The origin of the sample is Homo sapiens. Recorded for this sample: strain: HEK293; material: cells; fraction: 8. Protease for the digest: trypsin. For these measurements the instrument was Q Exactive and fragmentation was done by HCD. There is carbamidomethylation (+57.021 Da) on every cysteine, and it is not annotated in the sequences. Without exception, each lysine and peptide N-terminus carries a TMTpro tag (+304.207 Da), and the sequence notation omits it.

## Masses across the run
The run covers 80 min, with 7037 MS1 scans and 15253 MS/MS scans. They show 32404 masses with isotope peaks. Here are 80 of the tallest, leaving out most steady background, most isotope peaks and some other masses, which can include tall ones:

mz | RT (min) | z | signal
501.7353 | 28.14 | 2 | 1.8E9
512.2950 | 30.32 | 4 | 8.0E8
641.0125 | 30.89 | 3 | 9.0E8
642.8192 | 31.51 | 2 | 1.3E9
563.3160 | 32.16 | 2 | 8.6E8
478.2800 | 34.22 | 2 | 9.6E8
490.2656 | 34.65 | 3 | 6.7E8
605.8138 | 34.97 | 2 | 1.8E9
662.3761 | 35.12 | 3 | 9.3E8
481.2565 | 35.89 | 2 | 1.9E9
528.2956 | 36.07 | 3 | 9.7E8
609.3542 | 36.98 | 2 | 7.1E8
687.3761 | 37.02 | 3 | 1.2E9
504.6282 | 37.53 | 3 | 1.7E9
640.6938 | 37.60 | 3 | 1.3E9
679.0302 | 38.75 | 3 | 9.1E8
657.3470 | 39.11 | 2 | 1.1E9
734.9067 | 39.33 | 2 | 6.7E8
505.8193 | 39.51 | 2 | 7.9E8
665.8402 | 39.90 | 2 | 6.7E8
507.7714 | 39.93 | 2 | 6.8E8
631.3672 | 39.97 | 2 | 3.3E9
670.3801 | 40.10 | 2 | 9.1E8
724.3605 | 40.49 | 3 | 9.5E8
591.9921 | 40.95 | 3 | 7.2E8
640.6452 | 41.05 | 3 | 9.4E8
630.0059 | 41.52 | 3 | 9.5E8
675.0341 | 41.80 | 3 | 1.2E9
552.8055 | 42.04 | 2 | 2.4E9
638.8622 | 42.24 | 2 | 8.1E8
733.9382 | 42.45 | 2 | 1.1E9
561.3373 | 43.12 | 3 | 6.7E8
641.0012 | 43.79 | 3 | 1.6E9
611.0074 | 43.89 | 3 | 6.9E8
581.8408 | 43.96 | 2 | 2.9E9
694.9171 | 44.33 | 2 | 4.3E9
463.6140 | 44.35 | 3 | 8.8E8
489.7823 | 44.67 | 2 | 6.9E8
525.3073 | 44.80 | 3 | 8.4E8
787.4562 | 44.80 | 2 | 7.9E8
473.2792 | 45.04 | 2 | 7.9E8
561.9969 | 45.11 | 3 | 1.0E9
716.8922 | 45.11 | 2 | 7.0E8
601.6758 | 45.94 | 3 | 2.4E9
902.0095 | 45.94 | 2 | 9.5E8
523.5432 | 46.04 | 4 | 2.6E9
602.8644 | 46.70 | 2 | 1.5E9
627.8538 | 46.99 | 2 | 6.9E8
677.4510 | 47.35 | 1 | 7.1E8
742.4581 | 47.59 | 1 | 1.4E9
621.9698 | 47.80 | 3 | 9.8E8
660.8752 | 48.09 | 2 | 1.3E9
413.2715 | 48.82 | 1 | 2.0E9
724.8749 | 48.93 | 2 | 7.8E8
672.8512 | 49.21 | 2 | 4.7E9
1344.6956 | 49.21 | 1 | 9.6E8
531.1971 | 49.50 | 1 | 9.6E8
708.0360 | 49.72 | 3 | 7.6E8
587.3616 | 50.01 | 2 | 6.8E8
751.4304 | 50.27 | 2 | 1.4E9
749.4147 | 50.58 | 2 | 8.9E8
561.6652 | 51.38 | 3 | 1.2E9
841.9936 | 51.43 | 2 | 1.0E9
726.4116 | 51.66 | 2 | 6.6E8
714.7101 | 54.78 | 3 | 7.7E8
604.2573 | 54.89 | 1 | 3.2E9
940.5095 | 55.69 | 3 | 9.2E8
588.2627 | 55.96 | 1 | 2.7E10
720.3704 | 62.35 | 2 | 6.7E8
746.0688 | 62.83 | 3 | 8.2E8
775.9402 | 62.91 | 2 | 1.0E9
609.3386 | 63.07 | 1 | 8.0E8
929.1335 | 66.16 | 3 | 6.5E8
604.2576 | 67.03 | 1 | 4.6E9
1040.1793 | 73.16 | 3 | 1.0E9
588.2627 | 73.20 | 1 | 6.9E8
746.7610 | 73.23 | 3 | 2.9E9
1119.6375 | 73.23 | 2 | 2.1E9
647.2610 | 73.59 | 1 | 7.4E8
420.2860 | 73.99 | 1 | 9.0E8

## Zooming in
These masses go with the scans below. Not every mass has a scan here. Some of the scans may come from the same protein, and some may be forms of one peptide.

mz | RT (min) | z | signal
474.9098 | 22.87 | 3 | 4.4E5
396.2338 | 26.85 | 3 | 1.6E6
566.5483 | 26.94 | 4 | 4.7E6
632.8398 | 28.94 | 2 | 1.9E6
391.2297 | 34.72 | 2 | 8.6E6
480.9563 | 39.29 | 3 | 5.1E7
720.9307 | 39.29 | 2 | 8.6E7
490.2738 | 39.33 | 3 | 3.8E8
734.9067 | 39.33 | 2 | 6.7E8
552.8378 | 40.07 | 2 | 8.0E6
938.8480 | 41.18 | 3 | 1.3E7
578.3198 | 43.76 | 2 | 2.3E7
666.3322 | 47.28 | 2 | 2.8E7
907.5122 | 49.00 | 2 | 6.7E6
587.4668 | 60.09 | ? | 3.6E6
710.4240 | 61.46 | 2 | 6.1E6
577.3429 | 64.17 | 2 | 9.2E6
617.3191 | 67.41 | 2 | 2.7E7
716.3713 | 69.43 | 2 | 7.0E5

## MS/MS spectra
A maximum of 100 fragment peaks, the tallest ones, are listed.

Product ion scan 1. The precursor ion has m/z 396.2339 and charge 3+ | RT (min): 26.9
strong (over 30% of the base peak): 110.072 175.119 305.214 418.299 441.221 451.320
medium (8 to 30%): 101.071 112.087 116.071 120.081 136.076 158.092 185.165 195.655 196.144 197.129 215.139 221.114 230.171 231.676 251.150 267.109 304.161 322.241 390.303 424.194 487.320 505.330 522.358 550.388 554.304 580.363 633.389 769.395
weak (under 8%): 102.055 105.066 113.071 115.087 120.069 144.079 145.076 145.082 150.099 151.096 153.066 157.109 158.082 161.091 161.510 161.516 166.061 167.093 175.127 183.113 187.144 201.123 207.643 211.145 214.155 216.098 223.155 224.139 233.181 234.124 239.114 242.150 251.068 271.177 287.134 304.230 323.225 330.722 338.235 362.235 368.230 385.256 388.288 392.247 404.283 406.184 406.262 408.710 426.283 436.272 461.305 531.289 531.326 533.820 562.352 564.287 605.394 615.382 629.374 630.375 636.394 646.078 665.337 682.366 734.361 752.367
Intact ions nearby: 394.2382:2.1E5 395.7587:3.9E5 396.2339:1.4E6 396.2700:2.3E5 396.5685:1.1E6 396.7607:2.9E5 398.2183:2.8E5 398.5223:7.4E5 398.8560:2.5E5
Candidate peptides:
1. ISQIHER [99%]
From: Phosphoglucomutase-like protein 5 (PGM5, Q15124)
Fragment ions:
mz,ion
101.071,imm(Q)
102.055,imm(E)
110.072,imm(H)
112.087,imm(R-NH3)
157.109,y1-H2O
158.092,y1-NH3
175.119,y1
214.155,QI-CO internal
216.098,SQ internal
221.114,y3(2+)
223.155,IH-CO internal
239.114,HE-CO internal
242.150,QI internal
251.150,IH internal
267.109,HE internal
287.134,y2-NH3
304.161,y2
305.214,tag ion
390.303,a1
418.299,b1
424.194,y3-NH3
441.221,y3
487.320,b2-H2O
505.330,b2
554.304,y4
605.394,a3
615.382,b3-H2O
633.389,b3
665.337,y5-NH3
682.366,y5
752.367,y6-NH3
769.395,y6

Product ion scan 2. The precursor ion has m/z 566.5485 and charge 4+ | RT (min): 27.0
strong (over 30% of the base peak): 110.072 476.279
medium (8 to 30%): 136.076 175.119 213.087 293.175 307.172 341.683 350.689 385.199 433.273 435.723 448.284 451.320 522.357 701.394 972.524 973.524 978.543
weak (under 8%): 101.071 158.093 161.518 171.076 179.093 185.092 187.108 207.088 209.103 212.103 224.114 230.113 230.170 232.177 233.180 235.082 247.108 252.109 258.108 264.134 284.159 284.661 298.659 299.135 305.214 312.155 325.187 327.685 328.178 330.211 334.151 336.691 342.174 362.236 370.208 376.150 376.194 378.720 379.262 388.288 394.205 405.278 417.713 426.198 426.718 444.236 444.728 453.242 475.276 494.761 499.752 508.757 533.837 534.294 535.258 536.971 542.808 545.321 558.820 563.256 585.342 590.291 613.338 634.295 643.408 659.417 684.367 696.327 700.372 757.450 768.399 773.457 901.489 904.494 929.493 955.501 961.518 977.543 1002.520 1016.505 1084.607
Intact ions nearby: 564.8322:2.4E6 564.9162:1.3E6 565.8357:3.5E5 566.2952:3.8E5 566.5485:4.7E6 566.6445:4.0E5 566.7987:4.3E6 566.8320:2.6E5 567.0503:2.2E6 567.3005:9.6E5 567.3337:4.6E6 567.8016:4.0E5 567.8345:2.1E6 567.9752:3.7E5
Candidate peptides:
1. GNHSSTQYPDVNHAK [99%]
From: Malate dehydrogenase, cytoplasmic (MDH1, P40925)
Fragment ions:
mz,ion
101.071,imm(Q)
110.072,imm(H)
136.076,imm(Y)
185.092,PD-CO internal
209.103,HA internal
212.103,TQ-H2O internal
213.087,PD internal
224.114,NH-CO internal
230.113,TQ internal
252.109,NH internal
298.659,b3-NH3(2+)
305.214,tag ion
307.172,b3(2+)
312.155,PDV internal
330.211,y3(2+)
341.683,b4-H2O(2+)
342.174,b4-NH3(2+)
350.689,b4(2+)
362.236,b1
376.150,YPD internal
378.720,y4-NH3(2+)
385.199,b5-H2O(2+)
394.205,b5(2+)
426.198,PDVN internal
435.723,b6-H2O(2+)
444.728,b6(2+)
448.284,a2
451.320,y1
476.279,b2
499.752,b7-H2O(2+)
508.757,b7(2+)
522.357,y2
534.294,y7-NH3(2+)
542.808,y7(2+)
563.256,PDVNH internal
585.342,a3
590.291,b8(2+)
613.338,b3
634.295,PDVNHA internal
659.417,y3
696.327,b10(2+)
700.372,b4
773.457,y4
1016.505,b7
1084.607,y7

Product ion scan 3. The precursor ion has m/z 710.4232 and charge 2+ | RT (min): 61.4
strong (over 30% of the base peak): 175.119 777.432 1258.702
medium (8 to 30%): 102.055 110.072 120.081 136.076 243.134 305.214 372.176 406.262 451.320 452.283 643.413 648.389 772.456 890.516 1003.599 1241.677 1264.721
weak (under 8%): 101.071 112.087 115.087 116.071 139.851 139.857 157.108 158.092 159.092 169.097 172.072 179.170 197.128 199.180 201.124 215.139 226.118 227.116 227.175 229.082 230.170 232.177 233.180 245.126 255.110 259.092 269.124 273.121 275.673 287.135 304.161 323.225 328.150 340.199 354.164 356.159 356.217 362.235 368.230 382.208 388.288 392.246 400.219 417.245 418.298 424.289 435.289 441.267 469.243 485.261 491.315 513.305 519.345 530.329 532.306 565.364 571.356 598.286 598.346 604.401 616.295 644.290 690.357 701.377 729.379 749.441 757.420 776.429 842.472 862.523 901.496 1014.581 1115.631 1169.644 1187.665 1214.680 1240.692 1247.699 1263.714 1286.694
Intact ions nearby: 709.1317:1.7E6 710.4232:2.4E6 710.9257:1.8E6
Candidate peptides:
1. TLEEILLER [99%]
From: Zinc finger CCCH domain-containing protein 11A (ZC3H11A, O75152)
Fragment ions:
mz,ion
102.055,imm(E)
112.087,imm(R-NH3)
157.108,y1-H2O
158.092,y1-NH3
175.119,y1
287.135,y2-NH3
304.161,y2
305.214,tag ion
354.164,LEE-H2O internal
356.217,EIL internal
372.176,LEE internal
400.219,y3-NH3
406.262,b1
417.245,y3
485.261,LEEI internal
513.305,y4-NH3
519.345,b2
530.329,y4
643.413,y5
648.389,b3
749.441,a4
772.456,y6
777.432,b4
862.523,a5
890.516,b5
901.496,y7
1003.599,b6
1014.581,y8

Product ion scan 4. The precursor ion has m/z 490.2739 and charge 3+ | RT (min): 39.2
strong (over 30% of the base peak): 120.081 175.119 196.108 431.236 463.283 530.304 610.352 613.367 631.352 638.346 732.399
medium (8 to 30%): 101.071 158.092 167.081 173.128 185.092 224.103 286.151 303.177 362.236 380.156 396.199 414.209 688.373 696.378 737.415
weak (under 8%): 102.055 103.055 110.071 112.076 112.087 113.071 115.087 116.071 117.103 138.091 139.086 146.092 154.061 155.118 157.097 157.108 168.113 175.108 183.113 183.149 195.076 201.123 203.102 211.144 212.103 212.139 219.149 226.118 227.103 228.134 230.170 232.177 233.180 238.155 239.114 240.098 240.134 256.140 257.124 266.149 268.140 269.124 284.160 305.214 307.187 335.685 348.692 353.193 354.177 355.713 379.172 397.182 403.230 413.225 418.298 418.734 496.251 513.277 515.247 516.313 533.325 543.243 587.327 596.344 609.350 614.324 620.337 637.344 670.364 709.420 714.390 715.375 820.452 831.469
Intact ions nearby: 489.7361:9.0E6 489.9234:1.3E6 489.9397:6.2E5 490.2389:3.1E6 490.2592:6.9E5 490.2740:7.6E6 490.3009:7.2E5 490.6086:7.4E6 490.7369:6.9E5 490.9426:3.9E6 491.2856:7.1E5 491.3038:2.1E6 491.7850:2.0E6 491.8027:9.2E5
Candidate peptides:
1. GEFVTTVQQR [99%]
From: Malate dehydrogenase, cytoplasmic (MDH1, P40925)
Fragment ions:
mz,ion
101.071,imm(Q)
102.055,imm(E)
112.087,imm(R-NH3)
120.081,imm(F)
157.108,y1-H2O
158.092,y1-NH3
173.128,VT-CO internal
175.108,TT-CO internal
175.119,y1
183.113,VT-H2O internal
185.092,TT-H2O internal
201.123,VT internal
203.102,TT internal
228.134,VQ internal
257.124,QQ internal
286.151,y2-NH3
303.177,y2
305.214,tag ion
362.236,b1
413.225,y3-H2O
414.209,y3-NH3
431.236,y3
463.283,a2
513.277,y4-NH3
530.304,y4
610.352,a3
614.324,y5-NH3
620.337,b3-H2O
631.352,y5
638.346,b3
709.420,a4
714.390,y6-H2O
715.375,y6-NH3
732.399,y6
737.415,b4
820.452,b5-H2O
831.469,y7

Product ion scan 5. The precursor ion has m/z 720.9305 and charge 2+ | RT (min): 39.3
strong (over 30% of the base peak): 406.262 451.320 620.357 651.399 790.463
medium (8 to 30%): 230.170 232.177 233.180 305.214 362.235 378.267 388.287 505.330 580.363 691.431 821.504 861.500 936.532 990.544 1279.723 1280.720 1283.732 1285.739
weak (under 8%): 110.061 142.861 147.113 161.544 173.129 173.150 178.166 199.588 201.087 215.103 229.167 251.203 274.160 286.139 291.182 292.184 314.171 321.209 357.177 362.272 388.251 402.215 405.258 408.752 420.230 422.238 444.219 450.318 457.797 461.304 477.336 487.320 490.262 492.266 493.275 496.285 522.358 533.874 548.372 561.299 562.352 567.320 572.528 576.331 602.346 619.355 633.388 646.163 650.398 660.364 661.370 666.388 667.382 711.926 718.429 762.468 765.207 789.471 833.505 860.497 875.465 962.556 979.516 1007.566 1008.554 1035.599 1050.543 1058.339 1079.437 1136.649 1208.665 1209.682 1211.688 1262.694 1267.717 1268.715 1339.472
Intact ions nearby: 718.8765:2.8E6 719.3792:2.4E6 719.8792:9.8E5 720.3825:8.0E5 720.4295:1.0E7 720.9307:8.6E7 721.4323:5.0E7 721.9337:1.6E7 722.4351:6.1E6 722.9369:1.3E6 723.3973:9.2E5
Candidate peptides:
1. TVDVAAEK [99%]
From: SAP domain-containing ribonucleoprotein (SARNP, P82979)
Fragment ions:
mz,ion
201.087,AE internal
215.103,VD internal
286.139,DVA internal
305.214,tag ion
314.171,VDV internal
357.177,DVAA internal
378.267,a1
406.262,b1
451.320,y1
477.336,a2
487.320,b2-H2O
505.330,b2
562.352,y2-H2O
580.363,y2
602.346,b3-H2O
620.357,b3
633.388,y3-H2O
651.399,y3
711.926,prec-H2O(2+)
762.468,a5
790.463,b5
821.504,y5
833.505,a6
861.500,b6
936.532,y6
990.544,b7
1035.599,y7

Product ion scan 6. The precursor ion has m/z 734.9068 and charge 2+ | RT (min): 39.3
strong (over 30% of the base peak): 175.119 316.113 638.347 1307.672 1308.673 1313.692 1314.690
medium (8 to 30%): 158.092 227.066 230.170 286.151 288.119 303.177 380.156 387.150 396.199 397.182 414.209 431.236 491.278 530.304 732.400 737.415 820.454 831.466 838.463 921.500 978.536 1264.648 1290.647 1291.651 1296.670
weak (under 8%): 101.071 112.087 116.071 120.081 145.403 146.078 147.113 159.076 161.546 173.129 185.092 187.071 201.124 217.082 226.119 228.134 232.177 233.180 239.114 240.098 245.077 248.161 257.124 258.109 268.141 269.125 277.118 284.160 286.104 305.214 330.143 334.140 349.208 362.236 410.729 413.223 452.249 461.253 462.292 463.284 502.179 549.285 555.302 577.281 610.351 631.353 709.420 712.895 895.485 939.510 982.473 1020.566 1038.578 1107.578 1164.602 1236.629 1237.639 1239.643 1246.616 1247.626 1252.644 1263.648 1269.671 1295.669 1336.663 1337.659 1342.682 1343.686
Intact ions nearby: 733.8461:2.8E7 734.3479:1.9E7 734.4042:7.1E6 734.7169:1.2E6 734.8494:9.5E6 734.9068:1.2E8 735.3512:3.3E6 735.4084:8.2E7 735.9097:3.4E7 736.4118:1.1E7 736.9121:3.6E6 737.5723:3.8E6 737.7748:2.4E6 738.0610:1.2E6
The same neutral mass as scan 4, in a different charge state and at about the same time. Recurring here: scan 4's b4, y1, y2, y3, y4, y5, y6 and y7.
Candidate peptides:
1. GEFVTTVQQR [99%]
From: Malate dehydrogenase, cytoplasmic (MDH1, P40925)
Fragment ions:
mz,ion
101.071,imm(Q)
112.087,imm(R-NH3)
120.081,imm(F)
158.092,y1-NH3
175.119,y1
286.151,y2-NH3
303.177,y2
305.214,tag ion
362.236,b1
413.223,y3-H2O
414.209,y3-NH3
431.236,y3
463.284,a2
491.278,b2
530.304,y4
610.351,a3
631.353,y5
638.347,b3
709.420,a4
732.400,y6
737.415,b4
820.454,b5-H2O
831.466,y7
838.463,b5
921.500,b6-H2O
939.510,b6
978.536,y8
1020.566,b7-H2O
1038.578,b7
1107.578,y9

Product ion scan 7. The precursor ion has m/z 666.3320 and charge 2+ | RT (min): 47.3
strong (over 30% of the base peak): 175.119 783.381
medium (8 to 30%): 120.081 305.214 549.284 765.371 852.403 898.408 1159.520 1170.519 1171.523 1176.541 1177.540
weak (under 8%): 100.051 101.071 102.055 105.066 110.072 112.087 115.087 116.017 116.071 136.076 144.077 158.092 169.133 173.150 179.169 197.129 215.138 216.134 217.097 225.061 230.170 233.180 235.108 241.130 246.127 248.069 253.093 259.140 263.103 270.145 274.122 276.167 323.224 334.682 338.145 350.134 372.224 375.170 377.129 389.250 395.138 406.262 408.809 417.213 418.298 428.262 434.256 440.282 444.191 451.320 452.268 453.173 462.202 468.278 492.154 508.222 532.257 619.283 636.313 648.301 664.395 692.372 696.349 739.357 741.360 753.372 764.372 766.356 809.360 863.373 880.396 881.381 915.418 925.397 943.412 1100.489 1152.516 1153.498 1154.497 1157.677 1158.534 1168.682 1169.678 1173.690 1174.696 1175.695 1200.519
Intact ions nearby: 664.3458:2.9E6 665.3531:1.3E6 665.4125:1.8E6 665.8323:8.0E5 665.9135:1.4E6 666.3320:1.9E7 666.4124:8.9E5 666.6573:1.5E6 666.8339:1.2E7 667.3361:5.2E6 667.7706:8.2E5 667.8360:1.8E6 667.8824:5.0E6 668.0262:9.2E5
Candidate peptides:
1. EN[Deamidated]FSCLTR [99%]
From: Malate dehydrogenase, cytoplasmic (MDH1, P40925)
Fragment ions:
mz,ion
102.055,imm(E)
112.087,imm(R-NH3)
120.081,imm(F)
158.092,y1-NH3
175.119,y1
197.129,LT-H2O internal
215.138,LT internal
217.097,FS-H2O internal
235.108,FS internal
246.127,CL-CO internal
248.069,SC internal
259.140,y2-NH3
263.103,N[Deamidated]F internal
274.122,CL internal
276.167,y2
305.214,tag ion
350.134,N[Deamidated]FS internal
372.224,y3-NH3
375.170,CLT internal
377.129,FSC-H2O internal
389.250,y3
395.138,FSC internal
406.262,a1
434.256,b1
462.202,SCLT internal
508.222,FSCL internal
532.257,b2-NH3
549.284,b2
619.283,y5-NH3
636.313,y5
696.349,b3
765.371,b4-H2O
766.356,b4-NH3
783.381,b4
880.396,y7-H2O
881.381,y7-NH3
898.408,y7
915.418,a5
925.397,b5-H2O
943.412,b5

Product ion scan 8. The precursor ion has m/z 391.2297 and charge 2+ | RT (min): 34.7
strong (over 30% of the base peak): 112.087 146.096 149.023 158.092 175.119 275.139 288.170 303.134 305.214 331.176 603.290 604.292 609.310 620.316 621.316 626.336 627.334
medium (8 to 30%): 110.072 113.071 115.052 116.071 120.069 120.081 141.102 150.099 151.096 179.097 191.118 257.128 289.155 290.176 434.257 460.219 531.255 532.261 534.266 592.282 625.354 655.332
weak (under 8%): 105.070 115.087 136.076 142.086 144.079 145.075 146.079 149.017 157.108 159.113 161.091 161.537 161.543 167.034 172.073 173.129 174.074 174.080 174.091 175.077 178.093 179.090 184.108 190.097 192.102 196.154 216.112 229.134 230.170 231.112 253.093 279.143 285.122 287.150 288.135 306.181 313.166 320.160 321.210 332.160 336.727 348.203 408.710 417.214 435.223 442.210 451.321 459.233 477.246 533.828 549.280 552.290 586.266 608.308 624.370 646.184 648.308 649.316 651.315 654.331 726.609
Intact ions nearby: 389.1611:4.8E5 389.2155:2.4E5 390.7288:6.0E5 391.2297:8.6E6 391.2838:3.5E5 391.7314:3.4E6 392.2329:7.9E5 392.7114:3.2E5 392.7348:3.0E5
Candidate peptides: unidentified

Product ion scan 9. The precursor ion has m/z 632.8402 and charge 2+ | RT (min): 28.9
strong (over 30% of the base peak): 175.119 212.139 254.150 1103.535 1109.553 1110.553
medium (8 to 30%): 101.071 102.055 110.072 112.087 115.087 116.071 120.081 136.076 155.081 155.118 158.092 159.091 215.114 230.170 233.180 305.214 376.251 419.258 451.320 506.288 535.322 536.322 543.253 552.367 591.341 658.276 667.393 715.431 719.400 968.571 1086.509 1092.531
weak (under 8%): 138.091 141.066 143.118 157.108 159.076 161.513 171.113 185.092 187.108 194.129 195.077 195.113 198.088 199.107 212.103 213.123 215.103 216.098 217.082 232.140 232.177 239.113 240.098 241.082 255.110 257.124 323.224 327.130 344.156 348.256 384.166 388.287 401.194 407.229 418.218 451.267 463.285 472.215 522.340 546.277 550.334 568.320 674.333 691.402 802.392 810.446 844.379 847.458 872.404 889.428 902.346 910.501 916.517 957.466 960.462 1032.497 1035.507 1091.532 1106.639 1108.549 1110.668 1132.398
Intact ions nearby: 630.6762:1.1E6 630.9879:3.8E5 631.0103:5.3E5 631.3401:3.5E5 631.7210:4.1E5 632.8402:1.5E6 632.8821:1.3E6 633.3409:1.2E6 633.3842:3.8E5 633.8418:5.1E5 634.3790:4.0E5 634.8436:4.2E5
Candidate peptides:
1. ASQQQWGR [99%]
From: Serine/threonine-protein kinase 33 (STK33, Q9BYT3)
Fragment ions:
mz,ion
101.071,imm(Q)
112.087,imm(R-NH3)
157.108,y1-H2O
158.092,y1-NH3
159.091,imm(W)
175.119,y1
215.114,y2-NH3
232.140,y2
305.214,tag ion
348.256,a1
376.251,b1
401.194,y3-NH3
418.218,y3
463.285,b2
546.277,y4
591.341,b3
674.333,y5
691.402,a4
719.400,b4
802.392,y6
847.458,b5
872.404,y7-NH3
889.428,y7

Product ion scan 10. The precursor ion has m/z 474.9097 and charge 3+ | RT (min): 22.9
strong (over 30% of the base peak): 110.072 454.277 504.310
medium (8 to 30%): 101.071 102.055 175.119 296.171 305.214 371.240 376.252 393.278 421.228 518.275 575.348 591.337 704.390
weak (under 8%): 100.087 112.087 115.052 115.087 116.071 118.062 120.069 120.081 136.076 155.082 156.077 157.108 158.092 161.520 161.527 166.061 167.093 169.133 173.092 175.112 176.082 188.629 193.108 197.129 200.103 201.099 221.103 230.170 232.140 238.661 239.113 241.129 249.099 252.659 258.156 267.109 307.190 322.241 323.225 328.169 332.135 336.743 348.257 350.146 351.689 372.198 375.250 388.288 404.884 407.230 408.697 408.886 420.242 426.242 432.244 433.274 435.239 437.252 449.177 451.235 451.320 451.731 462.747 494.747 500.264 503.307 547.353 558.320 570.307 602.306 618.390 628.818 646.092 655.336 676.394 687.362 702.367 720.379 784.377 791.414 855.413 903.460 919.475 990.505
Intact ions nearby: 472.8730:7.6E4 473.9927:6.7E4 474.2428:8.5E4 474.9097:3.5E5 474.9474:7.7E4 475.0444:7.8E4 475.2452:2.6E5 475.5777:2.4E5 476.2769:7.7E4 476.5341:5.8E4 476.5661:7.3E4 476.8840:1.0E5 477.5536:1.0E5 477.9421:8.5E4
Candidate peptides:
1. AQAEHM[Oxidation]LM[Oxidation]R [99%]
From: 1-phosphatidylinositol 4,5-bisphosphate phosphodiesterase gamma-1 (PLCG1, P19174)
Fragment ions:
mz,ion
101.071,imm(Q)
102.055,imm(E)
110.072,imm(H)
112.087,imm(R-NH3)
157.108,y1-H2O
158.092,y1-NH3
175.119,y1
200.103,QA internal
239.113,EH-CO internal
249.099,EH-H2O internal
258.156,y2-CH4SO
267.109,EH internal
305.214,tag ion
348.257,a1
371.240,y3-CH4SO
376.252,b1
421.228,b5(2+)
435.239,y3
494.747,b6(2+)
504.310,b2
518.275,y4-CH4SO
547.353,a3
558.320,b3-NH3
575.348,b3
655.336,y5-CH4SO
676.394,a4
687.362,b4-NH3
704.390,b4
784.377,y6-CH4SO
855.413,y7-CH4SO

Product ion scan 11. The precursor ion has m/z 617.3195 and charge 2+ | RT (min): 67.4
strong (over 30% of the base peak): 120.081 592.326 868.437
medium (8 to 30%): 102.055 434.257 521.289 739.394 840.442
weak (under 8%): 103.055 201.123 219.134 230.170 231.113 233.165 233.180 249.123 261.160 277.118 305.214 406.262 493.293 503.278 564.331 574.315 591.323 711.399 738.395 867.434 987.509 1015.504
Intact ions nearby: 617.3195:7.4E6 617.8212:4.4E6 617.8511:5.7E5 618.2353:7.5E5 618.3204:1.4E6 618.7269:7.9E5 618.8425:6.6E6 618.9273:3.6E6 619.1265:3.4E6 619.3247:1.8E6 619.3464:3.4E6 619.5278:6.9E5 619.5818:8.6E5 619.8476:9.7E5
Candidate peptides:
1. ESAFEFLS [99%]
From: Malate dehydrogenase, cytoplasmic (MDH1, P40925)
Fragment ions:
mz,ion
102.055,imm(E)
120.081,imm(F)
201.123,y2-H2O
219.134,y2
233.165,FL-CO internal
249.123,FE-CO internal
261.160,FL internal
277.118,FE internal
305.214,tag ion
406.262,a1
434.257,b1
493.293,a2
503.278,b2-H2O
521.289,b2
564.331,a3
574.315,b3-H2O
592.326,b3
711.399,a4
739.394,b4
840.442,a5
868.437,b5
987.509,a6
1015.504,b6

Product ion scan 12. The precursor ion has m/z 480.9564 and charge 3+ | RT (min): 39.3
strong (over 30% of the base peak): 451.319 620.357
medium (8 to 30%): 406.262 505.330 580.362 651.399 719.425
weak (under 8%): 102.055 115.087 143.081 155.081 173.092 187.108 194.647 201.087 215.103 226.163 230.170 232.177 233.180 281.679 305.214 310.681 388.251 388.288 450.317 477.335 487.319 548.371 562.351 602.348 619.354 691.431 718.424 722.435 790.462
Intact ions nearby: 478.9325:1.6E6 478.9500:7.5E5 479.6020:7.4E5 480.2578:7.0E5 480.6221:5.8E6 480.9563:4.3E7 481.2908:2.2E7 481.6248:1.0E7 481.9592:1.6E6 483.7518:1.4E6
Same neutral mass as scan 5, at another charge and at about the same time. The peaks in common include scan 5's b1, b2, b3, b5, y1, y2 and y3.
Candidate peptides:
1. TVDVAAEK [99%]
From: SAP domain-containing ribonucleoprotein (SARNP, P82979)
Fragment ions:
mz,ion
102.055,imm(E)
115.087,AA-CO internal
143.081,AA internal
173.092,AE-CO internal
187.108,VD-CO internal
201.087,AE internal
215.103,VD internal
226.163,y1(2+)
281.679,y2-H2O(2+)
305.214,tag ion
406.262,b1
451.319,y1
477.335,a2
487.319,b2-H2O
505.330,b2
562.351,y2-H2O
580.362,y2
602.348,b3-H2O
620.357,b3
651.399,y3
691.431,a4
719.425,b4
722.435,y4
790.462,b5

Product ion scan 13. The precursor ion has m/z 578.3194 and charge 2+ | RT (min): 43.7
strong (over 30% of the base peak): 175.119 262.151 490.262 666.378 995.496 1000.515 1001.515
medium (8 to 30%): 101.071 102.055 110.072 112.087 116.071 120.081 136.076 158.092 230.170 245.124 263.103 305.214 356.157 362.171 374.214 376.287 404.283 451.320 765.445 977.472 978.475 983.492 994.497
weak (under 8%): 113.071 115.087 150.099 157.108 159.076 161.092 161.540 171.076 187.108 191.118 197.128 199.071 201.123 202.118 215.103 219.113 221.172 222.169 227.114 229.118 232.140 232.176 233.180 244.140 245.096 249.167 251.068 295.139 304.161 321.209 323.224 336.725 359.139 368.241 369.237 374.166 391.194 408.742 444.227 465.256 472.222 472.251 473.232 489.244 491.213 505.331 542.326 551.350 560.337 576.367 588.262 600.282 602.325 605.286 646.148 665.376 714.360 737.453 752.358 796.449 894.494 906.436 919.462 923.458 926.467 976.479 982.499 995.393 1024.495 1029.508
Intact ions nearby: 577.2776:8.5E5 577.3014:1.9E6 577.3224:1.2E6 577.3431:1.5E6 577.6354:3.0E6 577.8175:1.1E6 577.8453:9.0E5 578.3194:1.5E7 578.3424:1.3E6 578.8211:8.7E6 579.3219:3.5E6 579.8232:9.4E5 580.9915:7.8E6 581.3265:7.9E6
Candidate peptides:
1. VFDVESR [99%]
From: Ras-related GTP-binding protein A (RRAGA, Q7L523) (or a close relative)
Fragment ions:
mz,ion
102.055,imm(E)
112.087,imm(R-NH3)
120.081,imm(F)
157.108,y1-H2O
158.092,y1-NH3
175.119,y1
187.108,DV-CO internal
201.123,VE-CO internal
215.103,DV internal
229.118,VE internal
244.140,y2-H2O
245.124,y2-NH3
262.151,y2
263.103,FD internal
305.214,tag ion
362.171,FDV internal
374.166,y3-NH3
376.287,a1
391.194,y3
404.283,b1
472.251,y4-H2O
473.232,y4-NH3
490.262,y4
491.213,FDVE internal
551.350,b2
588.262,y5-NH3
605.286,y5
666.378,b3
737.453,a4
752.358,y6
765.445,b4
894.494,b5

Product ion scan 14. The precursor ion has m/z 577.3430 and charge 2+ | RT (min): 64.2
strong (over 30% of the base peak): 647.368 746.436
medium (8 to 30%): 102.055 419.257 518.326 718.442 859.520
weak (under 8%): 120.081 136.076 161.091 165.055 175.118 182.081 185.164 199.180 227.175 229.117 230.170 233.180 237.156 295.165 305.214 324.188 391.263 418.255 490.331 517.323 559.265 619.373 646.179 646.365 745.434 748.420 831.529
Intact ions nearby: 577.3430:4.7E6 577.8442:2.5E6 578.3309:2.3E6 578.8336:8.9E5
Candidate peptides:
1. NVEVLIY [99%]
From: Ras-related GTP-binding protein A (RRAGA, Q7L523) (or a close relative)
Fragment ions:
mz,ion
102.055,imm(E)
136.076,imm(Y)
182.081,y1
199.180,LI-CO internal
227.175,LI internal
229.117,VE internal
295.165,y2
305.214,tag ion
391.263,a1
419.257,b1
490.331,a2
518.326,b2
619.373,a3
647.368,b3
718.442,a4
746.436,b4
831.529,a5
859.520,b5

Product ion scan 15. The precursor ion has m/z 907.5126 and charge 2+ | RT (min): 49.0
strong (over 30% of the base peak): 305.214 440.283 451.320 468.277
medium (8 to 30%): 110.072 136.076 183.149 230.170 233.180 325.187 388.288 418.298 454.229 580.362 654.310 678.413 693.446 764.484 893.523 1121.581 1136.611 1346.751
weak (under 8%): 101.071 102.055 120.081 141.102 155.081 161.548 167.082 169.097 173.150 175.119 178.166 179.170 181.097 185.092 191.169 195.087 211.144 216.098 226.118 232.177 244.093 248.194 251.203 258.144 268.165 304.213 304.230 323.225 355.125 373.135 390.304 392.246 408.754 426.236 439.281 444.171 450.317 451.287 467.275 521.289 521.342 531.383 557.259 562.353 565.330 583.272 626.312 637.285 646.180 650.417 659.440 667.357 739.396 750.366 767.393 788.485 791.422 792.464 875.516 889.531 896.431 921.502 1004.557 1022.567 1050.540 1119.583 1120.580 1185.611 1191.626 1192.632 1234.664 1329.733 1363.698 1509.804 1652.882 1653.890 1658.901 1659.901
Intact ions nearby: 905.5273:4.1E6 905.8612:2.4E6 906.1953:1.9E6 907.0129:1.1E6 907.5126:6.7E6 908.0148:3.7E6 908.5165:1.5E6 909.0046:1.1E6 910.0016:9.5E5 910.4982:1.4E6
Candidate peptides:
1. YPINEEALEK [99%]
From: 1-phosphatidylinositol 4,5-bisphosphate phosphodiesterase gamma-1 (PLCG1, P19174)
Fragment ions:
mz,ion
102.055,imm(E)
136.076,imm(Y)
183.149,PI-CO internal
211.144,PI internal
216.098,NE-CO internal
244.093,NE internal
305.214,tag ion
325.187,PIN internal
355.125,NEE-H2O internal
373.135,NEE internal
440.283,a1
444.171,NEEA internal
451.320,y1
454.229,PINE internal
468.277,b1
562.353,y2-H2O
565.330,b2
580.362,y2
583.272,PINEE internal
650.417,a3
654.310,PINEEA internal
678.413,b3
693.446,y3
764.484,y4
792.464,b4
875.516,y5-H2O
893.523,y5
921.502,b5
1004.557,y6-H2O
1022.567,y6
1050.540,b6
1119.583,y7-NH3
1120.580,y7-NH3 13C
1121.581,b7
1136.611,y7
1234.664,b8
1329.733,y9-NH3
1346.751,y9
1363.698,b9

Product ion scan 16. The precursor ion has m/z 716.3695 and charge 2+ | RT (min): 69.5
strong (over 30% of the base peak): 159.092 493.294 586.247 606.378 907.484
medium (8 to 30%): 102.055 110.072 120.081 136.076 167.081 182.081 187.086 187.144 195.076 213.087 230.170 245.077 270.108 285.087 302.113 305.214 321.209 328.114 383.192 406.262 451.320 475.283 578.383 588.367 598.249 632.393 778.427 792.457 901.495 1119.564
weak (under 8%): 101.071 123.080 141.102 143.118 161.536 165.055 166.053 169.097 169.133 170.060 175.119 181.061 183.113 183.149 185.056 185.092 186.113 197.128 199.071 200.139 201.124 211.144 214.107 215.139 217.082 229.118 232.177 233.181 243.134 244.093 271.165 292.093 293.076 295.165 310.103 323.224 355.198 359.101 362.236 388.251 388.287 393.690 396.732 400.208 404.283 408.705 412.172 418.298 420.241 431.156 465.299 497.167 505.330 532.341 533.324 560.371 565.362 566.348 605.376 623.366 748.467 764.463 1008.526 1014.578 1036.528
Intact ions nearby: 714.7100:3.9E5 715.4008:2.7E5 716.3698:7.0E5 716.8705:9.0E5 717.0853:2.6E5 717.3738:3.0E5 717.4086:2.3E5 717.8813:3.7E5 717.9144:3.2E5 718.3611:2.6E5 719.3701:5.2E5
Candidate peptides:
1. TSIWDETLY [99%]
From: Ras-related GTP-binding protein A (RRAGA, Q7L523) (or a close relative)
Fragment ions:
mz,ion
102.055,imm(E)
136.076,imm(Y)
159.092,imm(W)
182.081,y1
295.165,y2
305.214,tag ion
406.262,b1
431.156,WDE internal
465.299,a2
475.283,b2-H2O
493.294,b2
578.383,a3
588.367,b3-H2O
606.378,b3
764.463,a4
792.457,b4
907.484,b5
1008.526,a6
1036.528,b6
1119.564,b7-H2O

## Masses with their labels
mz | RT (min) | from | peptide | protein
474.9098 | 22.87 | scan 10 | AQAEHM[Oxidation]LM[Oxidation]R | PLCG1
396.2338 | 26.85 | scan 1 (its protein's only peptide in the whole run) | ISQIHER | PGM5 (rests on one peptide)
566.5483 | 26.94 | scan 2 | GNHSSTQYPDVNHAK | MDH1
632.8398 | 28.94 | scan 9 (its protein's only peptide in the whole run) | ASQQQWGR | STK33 (rests on one peptide)
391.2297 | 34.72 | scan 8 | not assigned | -
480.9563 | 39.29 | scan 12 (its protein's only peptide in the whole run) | TVDVAAEK | SARNP (rests on one peptide)
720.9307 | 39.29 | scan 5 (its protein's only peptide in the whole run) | TVDVAAEK | SARNP (rests on one peptide)
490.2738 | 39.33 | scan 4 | GEFVTTVQQR | MDH1
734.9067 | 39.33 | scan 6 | GEFVTTVQQR | MDH1
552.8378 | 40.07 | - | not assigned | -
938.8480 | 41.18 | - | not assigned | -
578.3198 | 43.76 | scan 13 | VFDVESR | RRAGA (or a close relative)
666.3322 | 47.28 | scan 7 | EN[Deamidated]FSCLTR | MDH1
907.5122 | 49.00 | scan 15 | YPINEEALEK | PLCG1
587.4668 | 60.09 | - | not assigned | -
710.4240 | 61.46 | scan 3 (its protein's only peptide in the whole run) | TLEEILLER | ZC3H11A (rests on one peptide)
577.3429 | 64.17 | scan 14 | NVEVLIY | RRAGA (or a close relative)
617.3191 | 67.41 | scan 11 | ESAFEFLS | MDH1
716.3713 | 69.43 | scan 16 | TSIWDETLY | RRAGA (or a close relative)

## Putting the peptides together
- Scans 2, 4, 6, 7 and 11: 4 peptides of Malate dehydrogenase, cytoplasmic (MDH1, P40925). These scans cover residues 150-157, 185-199, 221-230 and 325-332 of its 334 residues.
- Scans 10 and 15: 2 peptides of 1-phosphatidylinositol 4,5-bisphosphate phosphodiesterase gamma-1 (PLCG1, P19174). These scans cover residues 676-684 and 754-763 of its 1290 residues.
- Scans 13, 14 and 16: 3 peptides of Ras-related GTP-binding protein A (RRAGA, Q7L523). These scans cover residues 84-97 and 162-170 of its 313 residues. Each could also come from a close relative.